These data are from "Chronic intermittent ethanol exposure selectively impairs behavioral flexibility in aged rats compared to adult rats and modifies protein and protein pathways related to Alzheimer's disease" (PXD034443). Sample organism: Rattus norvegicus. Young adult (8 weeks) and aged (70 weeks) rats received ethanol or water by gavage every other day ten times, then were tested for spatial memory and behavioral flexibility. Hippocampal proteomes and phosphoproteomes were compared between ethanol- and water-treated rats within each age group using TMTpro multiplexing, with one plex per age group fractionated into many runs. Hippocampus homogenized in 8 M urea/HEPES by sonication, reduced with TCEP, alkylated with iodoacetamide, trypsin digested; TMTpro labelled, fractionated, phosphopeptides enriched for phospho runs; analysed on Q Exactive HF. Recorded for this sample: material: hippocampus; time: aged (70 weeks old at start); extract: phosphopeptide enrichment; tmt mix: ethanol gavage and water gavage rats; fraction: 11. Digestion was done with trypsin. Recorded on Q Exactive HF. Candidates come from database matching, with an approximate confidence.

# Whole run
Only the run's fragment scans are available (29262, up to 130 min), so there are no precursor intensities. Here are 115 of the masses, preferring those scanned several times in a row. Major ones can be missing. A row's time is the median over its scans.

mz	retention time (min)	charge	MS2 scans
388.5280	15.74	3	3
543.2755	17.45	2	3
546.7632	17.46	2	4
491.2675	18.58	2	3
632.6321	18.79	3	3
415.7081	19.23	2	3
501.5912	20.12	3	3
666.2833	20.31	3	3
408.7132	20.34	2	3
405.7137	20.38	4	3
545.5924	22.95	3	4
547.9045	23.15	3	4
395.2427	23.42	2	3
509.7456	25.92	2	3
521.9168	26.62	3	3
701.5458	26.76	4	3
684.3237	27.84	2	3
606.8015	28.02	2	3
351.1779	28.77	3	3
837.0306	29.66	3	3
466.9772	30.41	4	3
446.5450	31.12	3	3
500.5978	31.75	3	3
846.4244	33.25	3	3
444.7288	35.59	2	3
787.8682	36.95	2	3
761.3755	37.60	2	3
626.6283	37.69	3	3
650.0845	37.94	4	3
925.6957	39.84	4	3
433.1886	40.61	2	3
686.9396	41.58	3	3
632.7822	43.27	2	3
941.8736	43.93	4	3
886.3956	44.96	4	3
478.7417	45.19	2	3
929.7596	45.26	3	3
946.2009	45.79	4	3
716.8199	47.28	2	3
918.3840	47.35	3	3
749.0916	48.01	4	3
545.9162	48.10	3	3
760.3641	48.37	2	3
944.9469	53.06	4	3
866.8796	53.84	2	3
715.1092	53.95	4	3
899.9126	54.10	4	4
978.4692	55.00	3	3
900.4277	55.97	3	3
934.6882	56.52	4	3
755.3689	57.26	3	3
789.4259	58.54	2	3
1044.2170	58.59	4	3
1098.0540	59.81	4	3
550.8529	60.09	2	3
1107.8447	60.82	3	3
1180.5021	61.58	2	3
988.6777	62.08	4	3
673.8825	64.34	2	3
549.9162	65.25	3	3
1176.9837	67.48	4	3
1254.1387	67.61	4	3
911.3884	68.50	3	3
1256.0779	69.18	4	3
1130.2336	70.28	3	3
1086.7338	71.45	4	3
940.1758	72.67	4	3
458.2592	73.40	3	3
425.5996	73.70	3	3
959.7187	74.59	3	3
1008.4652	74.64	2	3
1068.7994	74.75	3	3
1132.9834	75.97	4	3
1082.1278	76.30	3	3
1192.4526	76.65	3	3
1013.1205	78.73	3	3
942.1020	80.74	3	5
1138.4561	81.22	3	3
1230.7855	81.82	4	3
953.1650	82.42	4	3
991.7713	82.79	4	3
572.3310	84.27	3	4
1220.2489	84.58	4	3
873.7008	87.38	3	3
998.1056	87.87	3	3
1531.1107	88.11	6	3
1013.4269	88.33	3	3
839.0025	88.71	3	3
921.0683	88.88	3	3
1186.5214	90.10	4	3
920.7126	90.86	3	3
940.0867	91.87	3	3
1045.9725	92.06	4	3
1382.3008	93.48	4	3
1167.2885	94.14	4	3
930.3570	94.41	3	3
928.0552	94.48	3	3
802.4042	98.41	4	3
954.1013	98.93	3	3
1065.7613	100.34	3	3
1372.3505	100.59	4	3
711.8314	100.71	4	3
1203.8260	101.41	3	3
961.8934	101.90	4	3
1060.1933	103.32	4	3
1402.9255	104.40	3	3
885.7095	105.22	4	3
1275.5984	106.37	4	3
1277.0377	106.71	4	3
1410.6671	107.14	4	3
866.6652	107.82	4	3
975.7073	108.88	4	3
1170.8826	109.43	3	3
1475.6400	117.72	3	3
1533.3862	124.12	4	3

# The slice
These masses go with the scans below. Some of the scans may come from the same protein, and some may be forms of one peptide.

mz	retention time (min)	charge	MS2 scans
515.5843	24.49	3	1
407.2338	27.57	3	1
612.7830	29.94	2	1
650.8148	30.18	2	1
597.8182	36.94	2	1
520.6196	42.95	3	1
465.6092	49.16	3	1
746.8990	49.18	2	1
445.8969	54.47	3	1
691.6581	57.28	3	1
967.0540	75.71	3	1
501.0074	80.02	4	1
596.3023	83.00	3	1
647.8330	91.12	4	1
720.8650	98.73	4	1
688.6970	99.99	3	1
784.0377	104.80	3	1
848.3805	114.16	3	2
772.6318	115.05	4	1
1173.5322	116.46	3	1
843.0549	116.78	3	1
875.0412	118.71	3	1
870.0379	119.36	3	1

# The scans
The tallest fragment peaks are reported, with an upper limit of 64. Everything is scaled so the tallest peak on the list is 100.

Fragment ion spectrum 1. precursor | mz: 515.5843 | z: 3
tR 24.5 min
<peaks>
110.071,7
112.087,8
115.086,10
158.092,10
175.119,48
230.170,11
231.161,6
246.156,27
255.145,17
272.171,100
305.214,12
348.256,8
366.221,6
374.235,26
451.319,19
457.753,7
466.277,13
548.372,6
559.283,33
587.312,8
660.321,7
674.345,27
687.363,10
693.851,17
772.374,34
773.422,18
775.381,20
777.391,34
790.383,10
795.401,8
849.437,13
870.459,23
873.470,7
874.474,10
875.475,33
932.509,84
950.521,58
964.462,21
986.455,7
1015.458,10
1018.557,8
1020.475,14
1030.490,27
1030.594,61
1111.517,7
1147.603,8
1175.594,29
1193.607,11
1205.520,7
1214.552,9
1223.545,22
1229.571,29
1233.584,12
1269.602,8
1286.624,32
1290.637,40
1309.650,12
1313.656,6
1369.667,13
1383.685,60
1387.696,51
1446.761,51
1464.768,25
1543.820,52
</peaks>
Match: (tmtpro)-RQS(ph)DSSVEPR
Probability correct: 98%
Also possible: none
Protein: Solute carrier family 35 member F6 (Slc35f6, Q5RKH7)
Interpreted peaks: y(1)+ 175.119 | y(2)+ 272.171 | y(5)+ 587.312 | y(6)+ 674.345 | b(1)++ 231.161 | y(1)-NH3+ 158.092 | y(2)-NH3+ 255.145 | y(9)-H3PO4+ 986.455 | b(4)-H3PO4+ 773.422 | b(8)-H3PO4+ 1175.594 | R-NH3 immonium 112.087 | intact tag 305.214

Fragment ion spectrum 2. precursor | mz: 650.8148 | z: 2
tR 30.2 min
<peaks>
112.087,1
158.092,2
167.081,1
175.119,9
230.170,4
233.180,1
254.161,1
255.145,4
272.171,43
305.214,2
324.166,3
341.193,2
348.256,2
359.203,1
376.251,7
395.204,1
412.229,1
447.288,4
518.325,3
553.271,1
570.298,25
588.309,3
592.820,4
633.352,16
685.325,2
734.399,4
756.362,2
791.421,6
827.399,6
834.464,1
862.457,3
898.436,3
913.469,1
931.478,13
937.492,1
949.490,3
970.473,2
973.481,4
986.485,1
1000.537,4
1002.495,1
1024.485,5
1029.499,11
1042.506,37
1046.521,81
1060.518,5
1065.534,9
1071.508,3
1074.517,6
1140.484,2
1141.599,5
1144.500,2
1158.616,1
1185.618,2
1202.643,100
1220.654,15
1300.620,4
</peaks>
Match: (tmtpro)-AAADTGAS(ph)PR
Probability correct: 99%
Also possible: none
Protein: peptidylprolyl isomerase (Fkbp15, A0A8I6A7U0)
Interpreted peaks: y(1)+ 175.119 | y(2)+ 272.171 | b(1)+ 376.251 | b(2)+ 447.288 | b(3)+ 518.325 | b(4)+ 633.352 | b(5)+ 734.399 | b(6)+ 791.421 | b(7)+ 862.457 | y(1)-NH3+ 158.092 | y(2)-H2O+ 254.161 | y(2)-NH3+ 255.145 | y(3)-H3PO4+ 341.193 | y(4)-H3PO4+ 412.229 | y(6)-H3PO4+ 570.298 | y(7)-H3PO4+ 685.325 | y(8)-H3PO4+ 756.362 | y(9)-H3PO4+ 827.399 | b(8)-H3PO4+ 931.478 | a(1)+ 348.256 | a(7)+ 834.464 | prec+ 1300.620 | R-NH3 immonium 112.087 | intact tag 305.214

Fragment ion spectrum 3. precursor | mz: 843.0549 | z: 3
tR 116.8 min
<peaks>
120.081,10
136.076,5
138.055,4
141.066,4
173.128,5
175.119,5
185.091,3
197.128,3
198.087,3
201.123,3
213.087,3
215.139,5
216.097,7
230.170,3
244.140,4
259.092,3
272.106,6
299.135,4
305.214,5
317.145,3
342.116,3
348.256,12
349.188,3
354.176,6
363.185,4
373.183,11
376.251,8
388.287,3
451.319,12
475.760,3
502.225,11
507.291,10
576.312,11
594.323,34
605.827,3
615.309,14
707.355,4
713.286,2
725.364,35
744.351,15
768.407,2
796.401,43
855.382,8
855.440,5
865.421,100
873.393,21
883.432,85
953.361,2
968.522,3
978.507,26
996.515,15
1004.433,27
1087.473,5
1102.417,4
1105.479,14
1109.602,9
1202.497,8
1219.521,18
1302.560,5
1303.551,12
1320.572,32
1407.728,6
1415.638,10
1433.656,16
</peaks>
Match: (tmtpro)-AMSMASILTNTMEELEES(ph)R
Probability correct: 99%
Also possible: none
Protein: Sodium channel protein type 2 subunit alpha (Scn2a, P04775)
Interpreted peaks: y(1)+ 175.119 | y(2)+ 342.116 | y(5)+ 713.286 | y(8)+ 1102.417 | b(1)+ 376.251 | b(2)+ 507.291 | b(3)+ 594.323 | b(4)+ 725.364 | b(5)+ 796.401 | b(6)+ 883.432 | b(7)+ 996.515 | b(8)+ 1109.602 | y(2)-H3PO4+ 244.140 | y(3)-H3PO4+ 373.183 | y(4)-H3PO4+ 502.225 | y(5)-H3PO4+ 615.309 | y(6)-H3PO4+ 744.351 | y(7)-H3PO4+ 873.393 | y(7)-H2O+ 953.361 | y(8)-H3PO4+ 1004.433 | y(9)-H3PO4+ 1105.479 | y(10)-H3PO4+ 1219.521 | y(11)-H3PO4+ 1320.572 | y(12)-H3PO4+ 1433.656 | b(3)-H2O+ 576.312 | b(4)-H2O+ 707.355 | b(6)-H2O+ 865.421 | b(7)-H2O+ 978.507 | b(11)-H2O+ 1407.728 | a(1)+ 348.256 | a(5)+ 768.407 | a(6)+ 855.440 | a(7)+ 968.522 | internal-SI-CO 173.128 | internal-LT-H2O 197.128 | internal-TN-H2O 198.087 | internal-SI 201.123 | internal-LT 215.139 | internal-TN 216.097 | internal-EE 259.092 | internal-TNT-H2O 299.135 | internal-TNT 317.145 | intact tag 305.214

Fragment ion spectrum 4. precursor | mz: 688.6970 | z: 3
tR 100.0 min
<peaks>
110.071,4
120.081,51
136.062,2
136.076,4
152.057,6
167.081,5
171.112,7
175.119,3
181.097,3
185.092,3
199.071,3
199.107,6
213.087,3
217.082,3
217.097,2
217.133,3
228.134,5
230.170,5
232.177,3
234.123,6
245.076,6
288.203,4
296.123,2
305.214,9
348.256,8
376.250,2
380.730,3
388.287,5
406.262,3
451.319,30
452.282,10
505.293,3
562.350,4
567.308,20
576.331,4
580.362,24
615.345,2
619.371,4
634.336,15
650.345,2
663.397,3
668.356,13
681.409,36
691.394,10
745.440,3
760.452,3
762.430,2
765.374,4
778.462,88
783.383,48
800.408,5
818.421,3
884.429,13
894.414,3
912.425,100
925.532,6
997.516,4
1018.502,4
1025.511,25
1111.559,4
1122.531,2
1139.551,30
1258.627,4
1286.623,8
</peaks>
Match: (tmtpro)-FDTDELNFPTEK(tmtpro)
Probability correct: 99%
Also possible: none
Protein: Sodium/potassium-transporting ATPase subunit alpha-2 (Atp1a2, P06686)
Interpreted peaks: y(1)+ 451.319 | y(2)+ 580.362 | y(3)+ 681.409 | y(4)+ 778.462 | y(5)+ 925.532 | b(1)+ 452.282 | b(2)+ 567.308 | b(3)+ 668.356 | b(4)+ 783.383 | b(5)+ 912.425 | b(6)+ 1025.511 | b(7)+ 1139.551 | b(8)+ 1286.623 | y(2)-H2O+ 562.350 | y(3)-H2O+ 663.397 | y(4)-H2O+ 760.452 | y(4)-H2O++ 380.730 | b(3)-H2O+ 650.345 | b(4)-H2O+ 765.374 | b(5)-H2O+ 894.414 | b(7)-NH3+ 1122.531 | a(5)+ 884.429 | a(6)+ 997.516 | a(7)+ 1111.559 | a(8)+ 1258.627 | internal-PT-CO 171.112 | internal-PT-H2O 181.097 | internal-DT-H2O 199.071 | internal-PT 199.107 | internal-DT 217.082 | internal-LN 228.134 | internal-DE 245.076 | F immonium 120.081 | intact tag 305.214

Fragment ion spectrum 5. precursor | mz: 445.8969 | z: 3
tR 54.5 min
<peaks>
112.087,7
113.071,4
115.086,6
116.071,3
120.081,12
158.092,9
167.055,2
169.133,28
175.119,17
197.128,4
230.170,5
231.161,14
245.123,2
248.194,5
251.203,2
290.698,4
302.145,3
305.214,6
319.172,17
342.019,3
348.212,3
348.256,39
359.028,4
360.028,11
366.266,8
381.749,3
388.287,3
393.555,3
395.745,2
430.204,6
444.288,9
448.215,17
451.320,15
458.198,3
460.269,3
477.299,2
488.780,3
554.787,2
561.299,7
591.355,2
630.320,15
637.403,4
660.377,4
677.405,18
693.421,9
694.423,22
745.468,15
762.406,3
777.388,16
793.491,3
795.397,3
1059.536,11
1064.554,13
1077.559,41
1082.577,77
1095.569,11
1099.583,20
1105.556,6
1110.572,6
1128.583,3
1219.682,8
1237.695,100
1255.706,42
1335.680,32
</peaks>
Match: (tmtpro)-RFS(ph)LEGSR
Probability correct: 99%
Also possible: none
Protein: a variant or close relative of Sodium channel protein type 2 subunit alpha (Scn2a, P04775)
Interpreted peaks: y(1)+ 175.119 | y(3)+ 319.172 | y(4)+ 448.215 | y(5)+ 561.299 | b(1)++ 231.161 | y(1)-NH3+ 158.092 | y(2)-NH3+ 245.123 | y(3)-NH3+ 302.145 | y(4)-H2O+ 430.204 | y(6)-H3PO4+ 630.320 | y(7)-H3PO4+ 777.388 | b(2)-NH3+ 591.355 | b(3)-H3PO4+ 677.405 | b(4)-H3PO4++ 395.745 | b(5)-H3PO4++ 460.269 | b(6)-H3PO4++ 488.780 | prec+ 1335.680 | R-NH3 immonium 112.087 | F immonium 120.081 | intact tag 305.214

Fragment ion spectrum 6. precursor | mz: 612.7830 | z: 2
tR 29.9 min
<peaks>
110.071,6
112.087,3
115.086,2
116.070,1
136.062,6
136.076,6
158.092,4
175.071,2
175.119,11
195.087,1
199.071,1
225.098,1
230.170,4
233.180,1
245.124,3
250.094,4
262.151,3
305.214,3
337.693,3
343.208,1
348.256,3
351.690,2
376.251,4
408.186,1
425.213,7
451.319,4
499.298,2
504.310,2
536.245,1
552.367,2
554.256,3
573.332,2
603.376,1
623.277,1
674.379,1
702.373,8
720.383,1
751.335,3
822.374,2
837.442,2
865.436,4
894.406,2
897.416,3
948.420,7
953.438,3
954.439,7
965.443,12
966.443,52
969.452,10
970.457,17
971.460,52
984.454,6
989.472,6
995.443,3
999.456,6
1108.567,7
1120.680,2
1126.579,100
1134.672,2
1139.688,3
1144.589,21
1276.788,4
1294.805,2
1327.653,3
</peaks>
Match: (tmtpro)-AQS(ph)EYSR
Probability correct: 90%
Also possible: none
Protein: Spectrin beta chain, non-erythrocytic 2 (Sptbn2, Q9QWN8)
Interpreted peaks: y(1)+ 175.119 | y(2)+ 262.151 | y(3)+ 425.213 | y(4)+ 554.256 | b(1)+ 376.251 | b(2)+ 504.310 | y(1)-NH3+ 158.092 | y(2)-NH3+ 245.124 | y(3)-NH3+ 408.186 | y(4)-H2O+ 536.245 | y(5)-H3PO4+ 623.277 | y(6)-H3PO4+ 751.335 | b(3)-H3PO4+ 573.332 | b(4)-H3PO4+ 702.373 | b(5)-H3PO4+ 865.436 | a(1)+ 348.256 | R-NH3 immonium 112.087 | Y immonium 136.076 | intact tag 305.214

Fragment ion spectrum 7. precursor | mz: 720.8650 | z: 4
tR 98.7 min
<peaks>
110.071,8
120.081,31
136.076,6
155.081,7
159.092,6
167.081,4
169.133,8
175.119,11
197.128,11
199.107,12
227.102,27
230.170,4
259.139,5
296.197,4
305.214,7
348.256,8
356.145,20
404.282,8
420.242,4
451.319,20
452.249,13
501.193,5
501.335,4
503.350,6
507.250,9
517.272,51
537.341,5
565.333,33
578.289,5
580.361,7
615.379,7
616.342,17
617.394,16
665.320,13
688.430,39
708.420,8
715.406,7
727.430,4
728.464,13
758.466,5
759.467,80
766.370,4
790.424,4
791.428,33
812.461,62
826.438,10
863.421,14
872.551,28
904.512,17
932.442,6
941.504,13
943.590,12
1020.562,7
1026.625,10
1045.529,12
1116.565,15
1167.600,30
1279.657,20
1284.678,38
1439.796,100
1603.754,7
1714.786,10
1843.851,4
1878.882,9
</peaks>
Match: (tmtpro)-VVNAAIATAS(ph)SASGEPEEPVVPSASR
Probability correct: 30%
Also possible: (tmtpro)-VVNAAIATASSAS(ph)GEPEEPVVPSASR [25%]; (tmtpro)-VVNAAIAT(ph)ASSASGEPEEPVVPSASR [25%]; (tmtpro)-VVNAAIATASS(ph)ASGEPEEPVVPSASR [20%]
The doubt is over which residue is modified.
Protein: Spectrin beta chain, non-erythrocytic 2 (Sptbn2, Q9QWN8)
Interpreted peaks for the first candidate: y(1)+ 175.119 | y(5)+ 517.272 | y(5)++ 259.139 | y(6)+ 616.342 | y(7)+ 715.406 | y(8)+ 812.461 | y(9)+ 941.504 | y(11)+ 1167.600 | b(1)+ 404.282 | b(2)+ 503.350 | b(3)+ 617.394 | b(4)+ 688.430 | b(5)+ 759.467 | b(6)+ 872.551 | b(7)+ 943.590 | b(8)-H2O+ 1026.625 | internal-PVV 296.197 | internal-EPE 356.145 | intact tag 305.214

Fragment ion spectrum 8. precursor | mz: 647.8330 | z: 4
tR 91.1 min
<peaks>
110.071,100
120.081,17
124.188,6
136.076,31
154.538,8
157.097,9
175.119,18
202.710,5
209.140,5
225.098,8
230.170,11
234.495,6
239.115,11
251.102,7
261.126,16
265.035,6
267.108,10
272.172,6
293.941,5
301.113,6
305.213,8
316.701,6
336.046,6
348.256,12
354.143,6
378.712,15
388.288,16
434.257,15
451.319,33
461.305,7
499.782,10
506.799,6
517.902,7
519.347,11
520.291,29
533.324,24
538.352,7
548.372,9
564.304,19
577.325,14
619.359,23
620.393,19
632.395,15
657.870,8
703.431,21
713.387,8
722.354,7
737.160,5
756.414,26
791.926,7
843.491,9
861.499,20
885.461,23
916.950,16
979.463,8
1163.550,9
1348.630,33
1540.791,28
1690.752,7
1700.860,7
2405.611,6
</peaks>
Match: (tmtpro)-EVVAASHELGQDYEHVTMLR
Probability correct: 99%
Also possible: none
Protein: Spectrin beta chain, non-erythrocytic 2 (Sptbn2, Q9QWN8)
Interpreted peaks: y(1)+ 175.119 | y(4)+ 520.291 | y(5)+ 619.359 | y(6)+ 756.414 | y(6)++ 378.712 | y(7)+ 885.461 | y(9)+ 1163.550 | y(11)+ 1348.630 | b(1)+ 434.257 | b(2)+ 533.324 | b(3)+ 632.395 | b(4)+ 703.431 | b(6)+ 861.499 | b(7)++ 499.782 | b(8)++ 564.304 | b(11)++ 713.387 | b(12)+ 1540.791 | b(14)++ 916.950 | y(12)-H2O++ 722.354 | b(6)-H2O+ 843.491 | internal-SH 225.098 | internal-HE-CO 239.115 | internal-HE 267.108 | internal-GQD 301.113 | internal-SHE 354.143 | H immonium 110.071 | Y immonium 136.076 | intact tag 305.213

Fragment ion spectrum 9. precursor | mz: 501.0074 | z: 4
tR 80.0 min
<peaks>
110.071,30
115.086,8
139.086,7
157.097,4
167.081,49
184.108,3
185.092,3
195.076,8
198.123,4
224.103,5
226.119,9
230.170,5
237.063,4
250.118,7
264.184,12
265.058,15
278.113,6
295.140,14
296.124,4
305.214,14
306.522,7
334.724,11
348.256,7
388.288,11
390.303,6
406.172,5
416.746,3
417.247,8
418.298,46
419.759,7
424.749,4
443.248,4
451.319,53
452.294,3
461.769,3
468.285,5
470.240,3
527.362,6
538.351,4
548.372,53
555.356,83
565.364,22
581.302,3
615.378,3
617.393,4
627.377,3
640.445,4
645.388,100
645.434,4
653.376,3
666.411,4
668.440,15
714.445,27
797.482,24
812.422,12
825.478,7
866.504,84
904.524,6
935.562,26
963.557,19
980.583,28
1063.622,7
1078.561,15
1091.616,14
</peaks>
Match: (tmtpro)-LHLES(ph)PQPS(ph)PK(tmtpro)
Probability correct: 99%
Also possible: none
Protein: Cdc42 effector protein 2 (Cdc42ep2, Q5PQP4)
Interpreted peaks: y(1)+ 451.319 | y(2)+ 548.372 | y(4)+ 812.422 | b(1)+ 418.298 | b(2)+ 555.356 | b(3)+ 668.440 | b(3)++ 334.724 | b(4)+ 797.482 | y(3)-H3PO4+ 617.393 | y(4)-H3PO4+ 714.445 | b(5)-H3PO4+ 866.504 | b(6)-H3PO4+ 963.557 | b(7)-H3PO4+ 1091.616 | a(1)+ 390.303 | a(2)+ 527.362 | a(3)+ 640.445 | internal-PQ-CO 198.123 | internal-PQ 226.119 | internal-S(ph)P-CO 237.063 | internal-S(ph)P 265.058 | H immonium 110.071 | intact tag 305.214

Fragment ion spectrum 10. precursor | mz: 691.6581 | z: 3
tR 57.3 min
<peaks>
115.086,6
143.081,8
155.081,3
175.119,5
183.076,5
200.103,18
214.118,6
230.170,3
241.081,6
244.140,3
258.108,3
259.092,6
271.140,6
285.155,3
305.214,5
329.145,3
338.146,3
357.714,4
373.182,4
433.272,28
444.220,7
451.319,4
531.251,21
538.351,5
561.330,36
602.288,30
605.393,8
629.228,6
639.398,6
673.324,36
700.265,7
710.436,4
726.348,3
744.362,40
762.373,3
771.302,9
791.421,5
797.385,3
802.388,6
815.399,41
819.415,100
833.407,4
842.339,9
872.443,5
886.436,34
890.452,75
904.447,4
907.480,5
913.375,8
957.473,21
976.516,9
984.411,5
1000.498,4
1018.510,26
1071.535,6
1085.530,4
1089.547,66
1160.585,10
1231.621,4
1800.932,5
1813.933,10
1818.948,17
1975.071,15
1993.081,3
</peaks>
Match: (tmtpro)-QQEEAQAAAAAASAES(ph)R
Probability correct: 99%
Also possible: none
Protein: Sodium channel protein type 2 subunit alpha (Scn2a, P04775)
Interpreted peaks: y(1)+ 175.119 | y(5)+ 629.228 | y(6)+ 700.265 | y(7)+ 771.302 | y(8)+ 842.339 | y(9)+ 913.375 | y(10)+ 984.411 | b(1)+ 433.272 | b(2)+ 561.330 | b(4)+ 819.415 | b(5)+ 890.452 | b(6)+ 1018.510 | b(7)+ 1089.547 | b(8)+ 1160.585 | b(9)+ 1231.621 | y(2)-H3PO4+ 244.140 | y(3)-H3PO4+ 373.182 | y(4)-H3PO4+ 444.220 | y(5)-H3PO4+ 531.251 | y(6)-H3PO4+ 602.288 | y(7)-H3PO4+ 673.324 | y(8)-H3PO4+ 744.362 | y(9)-H3PO4+ 815.399 | y(10)-H3PO4+ 886.436 | y(11)-H3PO4+ 957.473 | y(12)-H3PO4+ 1085.530 | b(4)-NH3+ 802.388 | b(5)-H2O+ 872.443 | b(6)-H2O+ 1000.498 | b(7)-H2O+ 1071.535 | a(4)+ 791.421 | internal-AA-CO 115.086 | internal-AA 143.081 | internal-AQ 200.103 | internal-AAA 214.118 | internal-EE-H2O 241.081 | internal-QE 258.108 | internal-EE 259.092 | internal-AQA 271.140 | internal-AAAA 285.155 | internal-EAQ 329.145 | intact tag 305.214

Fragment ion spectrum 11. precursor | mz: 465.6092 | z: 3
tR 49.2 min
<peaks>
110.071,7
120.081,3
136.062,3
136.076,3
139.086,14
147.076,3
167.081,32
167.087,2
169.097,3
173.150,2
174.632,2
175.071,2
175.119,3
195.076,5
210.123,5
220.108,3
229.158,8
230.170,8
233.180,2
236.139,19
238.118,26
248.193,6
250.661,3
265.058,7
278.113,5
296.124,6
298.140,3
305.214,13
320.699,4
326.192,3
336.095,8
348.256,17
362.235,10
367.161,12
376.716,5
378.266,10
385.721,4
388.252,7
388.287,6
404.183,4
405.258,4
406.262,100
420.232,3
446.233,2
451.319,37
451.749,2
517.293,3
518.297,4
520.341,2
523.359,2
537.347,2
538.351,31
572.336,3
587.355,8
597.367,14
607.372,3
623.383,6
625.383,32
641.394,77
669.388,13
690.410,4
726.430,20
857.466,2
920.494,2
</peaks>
Match: (tmtpro)-TPS(-h2o)PTSSK(tmtpro)
Probability correct: 75%
Also possible: (tmtpro)-TPSPT(-h2o)SSK(tmtpro) [10%]; anything else [15%]
The doubt is over which residue is modified.
Protein: Adenylyl cyclase-associated protein 2 (Cap2, P52481)
Interpreted peaks for the first candidate: y(1)+ 451.319 | y(2)+ 538.351 | y(3)+ 625.383 | y(4)+ 726.430 | b(1)+ 406.262 | b(3)+ 572.336 | b(4)+ 669.388 | b(6)+ 857.466 | y(2)-H2O+ 520.341 | y(3)-H2O+ 607.372 | a(1)+ 378.266 | a(4)+ 641.394 | intact tag 305.214

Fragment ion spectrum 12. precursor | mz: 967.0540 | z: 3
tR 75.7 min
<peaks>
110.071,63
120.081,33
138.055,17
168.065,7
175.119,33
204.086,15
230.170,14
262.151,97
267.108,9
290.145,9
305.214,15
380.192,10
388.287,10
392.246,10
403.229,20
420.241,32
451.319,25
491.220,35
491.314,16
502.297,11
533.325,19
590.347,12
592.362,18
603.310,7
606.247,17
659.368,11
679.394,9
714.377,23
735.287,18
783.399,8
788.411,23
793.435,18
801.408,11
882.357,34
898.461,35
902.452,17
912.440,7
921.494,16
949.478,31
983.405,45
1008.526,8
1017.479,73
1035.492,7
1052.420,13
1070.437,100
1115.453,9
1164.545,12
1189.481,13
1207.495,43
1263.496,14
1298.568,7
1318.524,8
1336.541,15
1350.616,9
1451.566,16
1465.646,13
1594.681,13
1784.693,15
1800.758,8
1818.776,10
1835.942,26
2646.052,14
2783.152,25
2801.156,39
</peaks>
Match: (tmtpro)-DIGS(ph)ENDFADDEHSTFEDNDSR
Probability correct: 99%
Also possible: none
Protein: Sodium channel protein type 2 subunit alpha (Scn2a, P04775)
Interpreted peaks: y(1)+ 175.119 | y(2)+ 262.151 | y(4)+ 491.220 | y(5)+ 606.247 | y(6)+ 735.287 | y(7)+ 882.357 | y(8)+ 983.405 | y(9)+ 1070.437 | y(10)+ 1207.495 | y(11)+ 1336.541 | y(12)+ 1451.566 | y(15)+ 1784.693 | b(1)+ 420.241 | b(2)+ 533.325 | b(3)+ 590.347 | b(7)+ 1115.453 | y(9)-H2O+ 1052.420 | y(10)-H2O+ 1189.481 | y(11)-H2O+ 1318.524 | b(4)-H3PO4+ 659.368 | b(5)-H3PO4+ 788.411 | b(6)-H3PO4+ 902.452 | b(7)-H3PO4+ 1017.479 | b(8)-H3PO4+ 1164.545 | b(10)-H3PO4+ 1350.616 | b(11)-H3PO4+ 1465.646 | b(12)-H3PO4+ 1594.681 | b(14)-H3PO4+ 1818.776 | a(1)+ 392.246 | internal-EH 267.108 | H immonium 110.071 | F immonium 120.081 | intact tag 305.214

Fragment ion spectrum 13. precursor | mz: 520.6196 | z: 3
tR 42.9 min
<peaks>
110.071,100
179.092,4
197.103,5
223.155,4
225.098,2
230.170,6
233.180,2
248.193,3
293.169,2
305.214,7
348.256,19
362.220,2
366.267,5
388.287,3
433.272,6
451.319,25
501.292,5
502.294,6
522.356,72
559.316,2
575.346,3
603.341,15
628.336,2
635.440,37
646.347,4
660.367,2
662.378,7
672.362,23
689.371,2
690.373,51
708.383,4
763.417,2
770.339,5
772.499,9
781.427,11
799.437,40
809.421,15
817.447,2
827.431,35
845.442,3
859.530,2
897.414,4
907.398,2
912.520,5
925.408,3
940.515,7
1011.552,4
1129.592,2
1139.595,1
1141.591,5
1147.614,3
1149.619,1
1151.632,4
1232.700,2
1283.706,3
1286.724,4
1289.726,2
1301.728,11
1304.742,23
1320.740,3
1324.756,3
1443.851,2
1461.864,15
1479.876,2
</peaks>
Match: (tmtpro)-QS(ph)TSHLAK(tmtpro)
Probability correct: 95%
Also possible: none
Protein: RCG34411, isoform CRA_a (Snx11, A6HIG1)
Interpreted peaks: y(1)+ 451.319 | y(2)+ 522.356 | y(3)+ 635.440 | y(4)+ 772.499 | y(5)+ 859.530 | b(1)+ 433.272 | b(5)+ 925.408 | b(2)-H3PO4+ 502.294 | b(3)-H3PO4+ 603.341 | b(4)-H3PO4+ 690.373 | b(4)-H2O+ 770.339 | b(5)-H3PO4+ 827.431 | b(5)-H2O+ 907.398 | b(6)-H3PO4+ 940.515 | b(7)-H3PO4+ 1011.552 | a(5)+ 897.414 | internal-SH-CO 197.103 | internal-SH 225.098 | H immonium 110.071 | intact tag 305.214

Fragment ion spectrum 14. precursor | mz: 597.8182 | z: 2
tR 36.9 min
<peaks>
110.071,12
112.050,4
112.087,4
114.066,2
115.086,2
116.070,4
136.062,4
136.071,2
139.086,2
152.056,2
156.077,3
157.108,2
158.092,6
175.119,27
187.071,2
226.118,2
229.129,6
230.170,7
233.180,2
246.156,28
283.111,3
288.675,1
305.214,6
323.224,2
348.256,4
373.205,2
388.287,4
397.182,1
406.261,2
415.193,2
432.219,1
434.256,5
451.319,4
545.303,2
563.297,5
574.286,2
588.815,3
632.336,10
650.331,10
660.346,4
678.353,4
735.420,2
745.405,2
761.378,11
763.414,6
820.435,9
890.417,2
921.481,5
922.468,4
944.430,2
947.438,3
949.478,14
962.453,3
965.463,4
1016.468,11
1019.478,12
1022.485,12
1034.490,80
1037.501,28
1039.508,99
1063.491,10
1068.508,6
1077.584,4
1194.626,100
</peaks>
Match: (tmtpro)-EESLGEAR
Probability correct: 99%
Also possible: none
Protein: Spectrin beta chain, non-erythrocytic 2 (Sptbn2, Q9QWN8)
Interpreted peaks: y(1)+ 175.119 | y(2)+ 246.156 | y(4)+ 432.219 | y(5)+ 545.303 | y(6)+ 632.336 | y(7)+ 761.378 | b(1)+ 434.256 | b(2)+ 563.297 | b(3)+ 650.331 | b(4)+ 763.414 | b(5)+ 820.435 | b(6)+ 949.478 | y(1)-H2O+ 157.108 | y(1)-NH3+ 158.092 | y(2)-NH3+ 229.129 | y(4)-NH3+ 415.193 | b(4)-H2O+ 745.405 | a(1)+ 406.261 | a(4)+ 735.420 | a(6)+ 921.481 | prec-H2O++ 588.815 | prec+ 1194.626 | R-NH3 immonium 112.087 | intact tag 305.214

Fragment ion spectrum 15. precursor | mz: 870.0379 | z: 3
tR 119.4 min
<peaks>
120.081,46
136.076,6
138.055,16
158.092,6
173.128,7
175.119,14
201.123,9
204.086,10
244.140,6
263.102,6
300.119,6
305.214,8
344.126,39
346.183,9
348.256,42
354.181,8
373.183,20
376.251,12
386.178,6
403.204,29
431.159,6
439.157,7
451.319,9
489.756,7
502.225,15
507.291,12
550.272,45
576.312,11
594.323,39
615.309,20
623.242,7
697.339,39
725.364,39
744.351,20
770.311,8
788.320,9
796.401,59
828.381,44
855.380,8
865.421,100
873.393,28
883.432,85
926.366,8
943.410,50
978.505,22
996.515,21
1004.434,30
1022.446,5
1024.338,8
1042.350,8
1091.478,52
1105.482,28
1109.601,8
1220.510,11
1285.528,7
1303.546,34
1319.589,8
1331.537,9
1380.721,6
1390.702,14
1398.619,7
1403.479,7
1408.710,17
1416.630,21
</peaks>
Relative to scan 3, the neutral mass is about 80.95 Da heavier. Shared peaks include that scan's b(2)+, b(3)+, b(4)+, b(5)+, b(6)+, b(7)+, b(8)+ and y(1)+.
Match: (tmtpro)-AMSMASILT(ph)N(deam)TMEELEES(ph)R
Probability correct: 90%
Also possible: none
Protein: Sodium channel protein type 2 subunit alpha (Scn2a, P04775)
Interpreted peaks: y(1)+ 175.119 | b(1)+ 376.251 | b(2)+ 507.291 | b(3)+ 594.323 | b(4)+ 725.364 | b(5)+ 796.401 | b(6)+ 883.432 | b(7)+ 996.515 | b(8)+ 1109.601 | y(1)-NH3+ 158.092 | y(2)-H3PO4+ 244.140 | y(3)-H3PO4+ 373.183 | y(4)-H3PO4+ 502.225 | y(5)-H3PO4+ 615.309 | y(6)-H3PO4+ 744.351 | y(7)-H3PO4+ 873.393 | y(8)-H3PO4+ 1004.434 | y(9)-H3PO4+ 1105.482 | y(10)-H3PO4+ 1220.510 | b(3)-H2O+ 576.312 | b(6)-H2O+ 865.421 | b(7)-H2O+ 978.505 | b(11)-H3PO4+ 1408.710 | a(1)+ 348.256 | internal-SI-CO 173.128 | internal-SI 201.123 | intact tag 305.214

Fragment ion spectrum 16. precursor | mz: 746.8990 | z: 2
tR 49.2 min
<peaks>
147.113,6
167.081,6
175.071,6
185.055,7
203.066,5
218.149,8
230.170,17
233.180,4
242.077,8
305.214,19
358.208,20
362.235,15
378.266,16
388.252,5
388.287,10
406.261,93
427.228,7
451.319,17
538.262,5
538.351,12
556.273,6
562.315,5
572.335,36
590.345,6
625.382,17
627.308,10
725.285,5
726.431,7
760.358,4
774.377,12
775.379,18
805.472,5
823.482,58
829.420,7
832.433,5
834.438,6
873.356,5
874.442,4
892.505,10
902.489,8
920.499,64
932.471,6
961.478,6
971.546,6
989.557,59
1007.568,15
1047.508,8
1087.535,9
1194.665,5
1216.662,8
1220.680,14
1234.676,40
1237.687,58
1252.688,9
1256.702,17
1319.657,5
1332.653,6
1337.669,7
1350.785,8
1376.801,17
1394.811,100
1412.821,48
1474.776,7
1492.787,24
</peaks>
Match: (tmtpro)-TPS(ph)PTSSK(tmtpro)
Probability correct: 99%
Also possible: none
Protein: Adenylyl cyclase-associated protein 2 (Cap2, P52481)
Interpreted peaks: y(1)+ 451.319 | y(2)+ 538.351 | y(3)+ 625.382 | y(4)+ 726.431 | y(5)+ 823.482 | y(7)+ 1087.535 | b(1)+ 406.261 | y(5)-H2O+ 805.472 | y(6)-H3PO4+ 892.505 | y(7)-H3PO4+ 989.557 | b(3)-H3PO4+ 572.335 | a(1)+ 378.266 | prec+ 1492.787 | intact tag 305.214

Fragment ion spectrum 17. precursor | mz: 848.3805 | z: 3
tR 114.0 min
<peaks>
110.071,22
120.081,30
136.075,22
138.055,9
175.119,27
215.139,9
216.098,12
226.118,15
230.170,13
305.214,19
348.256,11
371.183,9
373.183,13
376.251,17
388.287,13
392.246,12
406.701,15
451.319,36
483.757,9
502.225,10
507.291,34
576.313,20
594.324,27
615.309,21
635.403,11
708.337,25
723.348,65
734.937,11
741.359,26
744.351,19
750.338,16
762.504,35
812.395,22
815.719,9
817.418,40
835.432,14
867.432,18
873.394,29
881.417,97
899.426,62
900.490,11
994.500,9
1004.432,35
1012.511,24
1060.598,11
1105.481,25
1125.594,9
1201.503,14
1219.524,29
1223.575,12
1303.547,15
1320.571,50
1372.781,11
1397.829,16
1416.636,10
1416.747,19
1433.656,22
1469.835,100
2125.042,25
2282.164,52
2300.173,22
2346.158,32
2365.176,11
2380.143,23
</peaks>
Against scan 3, this peptide measures about 15.98 Da heavier. The peaks in common include that scan's b(1)+, b(2)+, b(3)+ and y(1)+. Shifted by that mass: scan 3's b(5)+ to 812.395, b(6)+ to 899.426, b(7)+ to 1012.511, b(8)+ to 1125.594.
Match: (tmtpro)-AMSM(ox)ASILTNTMEELEES(ph)R
Probability correct: 90%
Also possible: none
Protein: Sodium channel protein type 2 subunit alpha (Scn2a, P04775)
Interpreted peaks: y(1)+ 175.119 | b(1)+ 376.251 | b(2)+ 507.291 | b(3)+ 594.324 | b(4)+ 741.359 | b(5)+ 812.395 | b(6)+ 899.426 | b(7)+ 1012.511 | b(8)+ 1125.594 | y(3)-H3PO4+ 373.183 | y(4)-H3PO4+ 502.225 | y(5)-H3PO4+ 615.309 | y(6)-H3PO4+ 744.351 | y(7)-H3PO4+ 873.394 | y(8)-H3PO4+ 1004.432 | y(9)-H3PO4+ 1105.481 | y(10)-H3PO4+ 1219.524 | y(11)-H3PO4+ 1320.571 | y(12)-H3PO4+ 1433.656 | b(3)-H2O+ 576.313 | b(4)-H2O+ 723.348 | b(6)-CH4SO+ 835.432 | b(6)-H2O+ 881.417 | b(7)-H2O+ 994.500 | a(1)+ 348.256 | prec-H3PO4+++ 815.719 | internal-LT 215.139 | internal-TN 216.098 | intact tag 305.214

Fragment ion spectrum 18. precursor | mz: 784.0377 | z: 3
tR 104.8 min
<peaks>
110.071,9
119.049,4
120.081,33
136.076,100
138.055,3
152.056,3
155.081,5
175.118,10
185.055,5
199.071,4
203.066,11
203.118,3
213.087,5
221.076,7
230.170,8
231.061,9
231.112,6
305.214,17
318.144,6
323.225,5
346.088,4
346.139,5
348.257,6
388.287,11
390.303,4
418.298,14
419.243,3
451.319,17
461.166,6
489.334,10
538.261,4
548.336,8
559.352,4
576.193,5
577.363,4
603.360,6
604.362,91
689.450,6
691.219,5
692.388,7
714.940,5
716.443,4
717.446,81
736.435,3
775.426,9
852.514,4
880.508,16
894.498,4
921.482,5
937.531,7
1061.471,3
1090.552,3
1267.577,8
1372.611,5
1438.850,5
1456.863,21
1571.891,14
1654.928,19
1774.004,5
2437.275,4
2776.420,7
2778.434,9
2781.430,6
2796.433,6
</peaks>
Match: (tmtpro)-LADLYGSK(tmtpro)DT(ph)FDDDS
Probability correct: 90%
Also possible: (tmtpro)-LADLYGS(ph)K(tmtpro)DTFDDDS [10%]
The doubt is over which residue is modified.
Protein: Cadherin 11 (Cdh11, F1MAH6)
Interpreted peaks for the first candidate: y(2)+ 221.076 | b(1)+ 418.298 | b(2)+ 489.334 | b(3)+ 604.362 | b(4)+ 717.446 | b(5)+ 880.508 | b(6)+ 937.531 | b(8)+ 1456.863 | b(9)+ 1571.891 | y(2)-H2O+ 203.066 | y(10)-H3PO4+ 1372.611 | b(8)-H2O+ 1438.850 | b(10)-H3PO4+ 1654.928 | a(1)+ 390.303 | a(4)+ 689.450 | a(5)+ 852.514 | internal-DD 231.061 | internal-DDD 346.088 | internal-K(tmtpro)D 548.336 | internal-GSK(tmtpro)-H2O 559.352 | internal-GSK(tmtpro) 577.363 | internal-GSK(tmtpro)D 692.388 | F immonium 120.081 | Y immonium 136.076 | intact tag 305.214

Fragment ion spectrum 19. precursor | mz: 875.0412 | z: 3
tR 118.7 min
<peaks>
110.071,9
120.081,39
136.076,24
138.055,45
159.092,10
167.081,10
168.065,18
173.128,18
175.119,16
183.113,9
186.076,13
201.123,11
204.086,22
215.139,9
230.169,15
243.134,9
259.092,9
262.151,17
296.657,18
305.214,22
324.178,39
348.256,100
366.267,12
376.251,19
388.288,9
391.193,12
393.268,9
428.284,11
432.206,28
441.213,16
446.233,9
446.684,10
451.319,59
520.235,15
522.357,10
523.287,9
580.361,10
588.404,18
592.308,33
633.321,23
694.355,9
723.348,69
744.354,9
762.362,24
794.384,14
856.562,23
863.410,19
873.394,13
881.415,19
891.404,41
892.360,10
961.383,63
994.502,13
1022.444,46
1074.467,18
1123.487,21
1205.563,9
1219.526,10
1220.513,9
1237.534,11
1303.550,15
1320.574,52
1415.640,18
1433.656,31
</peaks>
Relative to scan 17, the neutral mass is about 79.98 Da heavier. Recurring here: scan 17's b(1)+ and y(1)+. Shifted by that mass: scan 17's b(5)+ to 892.360, b(8)+ to 1205.563.
Match: (tmtpro)-AM(ox)S(ph)MASILT(ph)NTMEELEESR
Probability correct: 99%
Also possible: none
Protein: Sodium channel protein type 2 subunit alpha (Scn2a, P04775)
Interpreted peaks: y(1)+ 175.119 | y(2)+ 262.151 | y(3)+ 391.193 | y(4)+ 520.235 | y(5)+ 633.321 | y(6)+ 762.362 | y(7)+ 891.404 | y(8)+ 1022.444 | y(9)+ 1123.487 | y(10)+ 1237.534 | b(1)+ 376.251 | b(2)+ 523.287 | b(5)+ 892.360 | b(8)+ 1205.563 | y(6)-H2O+ 744.354 | y(7)-H2O+ 873.394 | y(10)-H2O+ 1219.526 | y(10)-NH3+ 1220.513 | y(11)-H3PO4+ 1320.574 | y(12)-H3PO4+ 1433.656 | b(3)-H3PO4+ 592.308 | b(4)-H3PO4+ 723.348 | b(5)-H3PO4+ 794.384 | b(6)-H3PO4+ 881.415 | b(6)-H2O+ 961.383 | b(7)-H3PO4+ 994.502 | b(7)-H2O+ 1074.467 | a(1)+ 348.256 | internal-SI-CO 173.128 | internal-SI-H2O 183.113 | internal-SI 201.123 | internal-EL-CO 215.139 | internal-EL 243.134 | internal-EE 259.092 | intact tag 305.214

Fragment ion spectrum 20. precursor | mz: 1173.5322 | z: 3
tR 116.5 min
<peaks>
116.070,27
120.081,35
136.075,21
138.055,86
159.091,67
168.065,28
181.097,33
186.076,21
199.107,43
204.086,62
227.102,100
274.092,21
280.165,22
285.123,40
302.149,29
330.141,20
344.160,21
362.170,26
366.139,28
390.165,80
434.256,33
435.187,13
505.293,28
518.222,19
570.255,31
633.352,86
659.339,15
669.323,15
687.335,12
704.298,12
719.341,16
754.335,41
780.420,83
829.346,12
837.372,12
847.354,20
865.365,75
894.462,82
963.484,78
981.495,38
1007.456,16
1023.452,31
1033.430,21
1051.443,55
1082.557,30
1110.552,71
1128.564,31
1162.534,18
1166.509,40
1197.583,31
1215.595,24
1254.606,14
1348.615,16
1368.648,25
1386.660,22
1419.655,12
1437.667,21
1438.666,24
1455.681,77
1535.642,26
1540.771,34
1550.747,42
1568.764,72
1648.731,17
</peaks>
Match: (tmtpro)-EAQFNSFSGNS(ph)LPEYPTVPSYSTSGGQWP
Probability correct: 95%
Also possible: none
Protein: Secretory carrier-associated membrane protein (Scamp4, A0ABZ3NNB9)
Interpreted peaks: y(1)+ 116.070 | y(2)+ 302.149 | y(11)+ 1166.509 | b(1)+ 434.256 | b(2)+ 505.293 | b(3)+ 633.352 | b(4)+ 780.420 | b(5)+ 894.462 | b(6)+ 981.495 | b(7)+ 1128.564 | b(8)+ 1215.595 | b(10)+ 1386.660 | y(10)-H2O+ 1051.443 | y(13)-H2O+ 1348.615 | b(6)-H2O+ 963.484 | b(7)-H2O+ 1110.552 | b(8)-H2O+ 1197.583 | b(9)-H2O+ 1254.606 | b(10)-H2O+ 1368.648 | b(11)-H3PO4+ 1455.681 | b(11)-H2O+ 1535.642 | b(12)-H3PO4+ 1568.764 | b(12)-H2O+ 1648.731 | internal-PT-H2O 181.097 | internal-PT 199.107 | internal-PE 227.102 | internal-SGGQ 330.141 | internal-YPT-H2O 344.160 | internal-YPT 362.170 | internal-PEY 390.165 | internal-PSYS 435.187 | internal-PEYPTV 687.335 | F immonium 120.081 | Y immonium 136.075 | W immonium 159.091

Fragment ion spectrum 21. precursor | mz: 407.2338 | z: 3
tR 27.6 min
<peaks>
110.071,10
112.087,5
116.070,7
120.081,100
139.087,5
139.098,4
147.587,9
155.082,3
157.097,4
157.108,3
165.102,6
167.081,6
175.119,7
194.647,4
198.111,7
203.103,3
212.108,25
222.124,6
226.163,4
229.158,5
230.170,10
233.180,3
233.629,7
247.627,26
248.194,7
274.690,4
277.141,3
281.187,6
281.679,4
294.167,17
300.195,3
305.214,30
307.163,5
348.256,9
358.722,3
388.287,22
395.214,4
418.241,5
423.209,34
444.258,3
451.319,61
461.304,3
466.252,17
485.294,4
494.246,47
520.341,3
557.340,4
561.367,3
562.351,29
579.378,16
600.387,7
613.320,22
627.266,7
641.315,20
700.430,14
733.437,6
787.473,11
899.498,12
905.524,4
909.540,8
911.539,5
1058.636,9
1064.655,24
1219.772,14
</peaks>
Match: RHEAFQK(tmtpro)
Probability correct: 95%
Also possible: none
Protein: Spectrin beta chain, non-erythrocytic 2 (Sptbn2, Q9QWN8)
Interpreted peaks: y(1)+ 451.319 | y(1)++ 226.163 | y(2)+ 579.378 | b(2)+ 294.167 | b(2)++ 147.587 | b(3)+ 423.209 | b(3)++ 212.108 | b(4)+ 494.246 | b(4)++ 247.627 | b(5)+ 641.315 | y(2)-H2O+ 561.367 | y(2)-NH3+ 562.351 | y(2)-NH3++ 281.679 | b(2)-NH3+ 277.141 | b(3)-H2O++ 203.103 | a(3)+ 395.214 | a(4)+ 466.252 | a(5)+ 613.320 | H immonium 110.071 | R-NH3 immonium 112.087 | F immonium 120.081 | intact tag 305.214

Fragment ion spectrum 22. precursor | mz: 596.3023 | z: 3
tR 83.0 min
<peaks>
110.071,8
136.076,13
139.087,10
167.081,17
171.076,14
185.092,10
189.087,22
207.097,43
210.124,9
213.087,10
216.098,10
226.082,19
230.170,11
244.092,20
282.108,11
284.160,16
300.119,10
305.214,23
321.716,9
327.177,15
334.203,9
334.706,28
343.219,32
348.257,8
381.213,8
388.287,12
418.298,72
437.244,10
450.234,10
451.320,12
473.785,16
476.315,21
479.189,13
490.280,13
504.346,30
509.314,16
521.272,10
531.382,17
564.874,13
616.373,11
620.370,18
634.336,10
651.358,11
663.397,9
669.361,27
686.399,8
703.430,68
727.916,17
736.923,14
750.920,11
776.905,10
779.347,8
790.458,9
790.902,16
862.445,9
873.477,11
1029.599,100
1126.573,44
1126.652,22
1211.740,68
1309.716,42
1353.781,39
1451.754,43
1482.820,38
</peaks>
Match: (tmtpro)-LLGDSRT(ph)PINETS
Probability correct: 99%
Also possible: none
Protein: Solute carrier family 35 member F6 (Slc35f6, Q5RKH7)
Interpreted peaks: y(2)+ 207.097 | b(1)+ 418.298 | b(2)+ 531.382 | b(4)+ 703.430 | b(5)+ 790.458 | b(6)++ 473.785 | b(9)++ 669.361 | b(10)+ 1451.754 | b(11)++ 790.902 | y(2)-H2O+ 189.087 | y(8)-H3PO4++ 450.234 | b(7)-H3PO4+ 1029.599 | b(8)-H3PO4+ 1126.652 | b(9)-H3PO4++ 620.370 | b(10)-H3PO4+ 1353.781 | b(11)-H3PO4+ 1482.820 | internal-NE-CO 216.098 | internal-NE-H2O 226.082 | internal-NE 244.092 | intact tag 305.214

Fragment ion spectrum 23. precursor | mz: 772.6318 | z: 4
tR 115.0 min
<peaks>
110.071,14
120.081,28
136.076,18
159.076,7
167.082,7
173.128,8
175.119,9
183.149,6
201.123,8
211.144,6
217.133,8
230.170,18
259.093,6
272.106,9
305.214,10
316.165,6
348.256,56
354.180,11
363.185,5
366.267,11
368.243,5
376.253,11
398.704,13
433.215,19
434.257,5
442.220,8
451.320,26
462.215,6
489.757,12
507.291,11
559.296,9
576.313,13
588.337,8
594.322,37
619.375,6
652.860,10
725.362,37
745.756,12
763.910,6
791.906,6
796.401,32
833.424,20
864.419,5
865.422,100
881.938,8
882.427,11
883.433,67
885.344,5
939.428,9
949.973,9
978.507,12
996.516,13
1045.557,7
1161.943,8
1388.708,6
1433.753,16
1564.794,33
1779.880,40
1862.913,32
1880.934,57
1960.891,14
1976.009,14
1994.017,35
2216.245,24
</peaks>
Relative to scan 3, this peptide measures about 560.36 Da heavier. Recurring here: scan 3's b(1)+, b(2)+, b(3)+, b(4)+, b(5)+, b(6)+ and b(7)+.
Match: (tmtpro)-AMSMASILTNTMEELEES(ph)RQK(tmtpro)
Probability correct: 99%
Also possible: none
Protein: Sodium channel protein type 2 subunit alpha (Scn2a, P04775)
Interpreted peaks: y(1)+ 451.320 | y(3)++ 368.243 | y(12)++ 939.428 | b(1)+ 376.253 | b(2)+ 507.291 | b(3)+ 594.322 | b(4)+ 725.362 | b(5)+ 796.401 | b(6)+ 883.433 | b(7)+ 996.516 | y(7)-H3PO4++ 588.337 | y(8)-H3PO4++ 652.860 | y(9)-H3PO4+ 1433.753 | y(10)-H3PO4+ 1564.794 | y(11)-H3PO4++ 833.424 | y(12)-H3PO4+ 1779.880 | y(13)-H3PO4+ 1880.934 | y(13)-H2O+ 1960.891 | y(14)-H3PO4+ 1994.017 | b(3)-H2O+ 576.313 | b(6)-H2O+ 865.422 | b(7)-H2O+ 978.507 | a(1)+ 348.256 | internal-AS 159.076 | internal-SI-CO 173.128 | internal-SI 201.123 | internal-EE 259.093 | intact tag 305.214

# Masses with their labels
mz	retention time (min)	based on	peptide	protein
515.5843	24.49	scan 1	(tmtpro)-RQS(ph)DSSVEPR	Slc35f6
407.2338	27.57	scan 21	RHEAFQK(tmtpro)	Sptbn2
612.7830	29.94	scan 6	(tmtpro)-AQS(ph)EYSR	Sptbn2
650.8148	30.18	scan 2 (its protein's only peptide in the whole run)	(tmtpro)-AAADTGAS(ph)PR	Fkbp15 (rests on one peptide)
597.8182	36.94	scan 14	(tmtpro)-EESLGEAR	Sptbn2
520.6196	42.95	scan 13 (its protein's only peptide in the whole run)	(tmtpro)-QS(ph)TSHLAK(tmtpro)	Snx11 (rests on one peptide)
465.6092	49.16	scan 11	(tmtpro)-TPS(-h2o)PTSSK(tmtpro) (site uncertain)	Cap2
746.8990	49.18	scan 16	(tmtpro)-TPS(ph)PTSSK(tmtpro)	Cap2
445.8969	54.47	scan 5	(tmtpro)-RFS(ph)LEGSR	a variant or close relative of Scn2a
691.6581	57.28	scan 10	(tmtpro)-QQEEAQAAAAAASAES(ph)R	Scn2a
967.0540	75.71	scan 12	(tmtpro)-DIGS(ph)ENDFADDEHSTFEDNDSR	Scn2a
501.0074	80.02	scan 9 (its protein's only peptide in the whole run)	(tmtpro)-LHLES(ph)PQPS(ph)PK(tmtpro)	Cdc42ep2 (rests on one peptide)
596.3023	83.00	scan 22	(tmtpro)-LLGDSRT(ph)PINETS	Slc35f6
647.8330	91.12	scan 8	(tmtpro)-EVVAASHELGQDYEHVTMLR	Sptbn2
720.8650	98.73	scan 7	(tmtpro)-VVNAAIATAS(ph)SASGEPEEPVVPSASR (site uncertain)	Sptbn2
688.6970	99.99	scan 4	(tmtpro)-FDTDELNFPTEK(tmtpro)	Atp1a2
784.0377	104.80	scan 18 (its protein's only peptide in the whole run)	(tmtpro)-LADLYGSK(tmtpro)DT(ph)FDDDS (site uncertain)	Cdh11 (rests on one peptide)
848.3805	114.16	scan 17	(tmtpro)-AMSM(ox)ASILTNTMEELEES(ph)R	Scn2a
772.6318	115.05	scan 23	(tmtpro)-AMSMASILTNTMEELEES(ph)RQK(tmtpro)	Scn2a
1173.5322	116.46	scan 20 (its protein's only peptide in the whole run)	(tmtpro)-EAQFNSFSGNS(ph)LPEYPTVPSYSTSGGQWP	Scamp4 (rests on one peptide)
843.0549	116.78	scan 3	(tmtpro)-AMSMASILTNTMEELEES(ph)R	Scn2a
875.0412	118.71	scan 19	(tmtpro)-AM(ox)S(ph)MASILT(ph)NTMEELEESR	Scn2a
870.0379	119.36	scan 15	(tmtpro)-AMSMASILT(ph)N(deam)TMEELEES(ph)R	Scn2a

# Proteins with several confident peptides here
- Scans 1 and 22: 2 peptides of Solute carrier family 35 member F6 (Slc35f6, Q5RKH7). These scans cover residues 74-83 and 360-372 of its 372 residues.
- Scans 3, 5, 10, 12, 15, 17, 19 and 23: 5 peptides of Sodium channel protein type 2 subunit alpha (Scn2a, P04775) or of its close relatives.
- Scans 6, 7, 8, 14 and 21: 5 peptides of Spectrin beta chain, non-erythrocytic 2 (Sptbn2, Q9QWN8). These scans cover residues 1058-1065, 1117-1123, 1714-1733, 2054-2060 and 2322-2347 of its 2388 residues.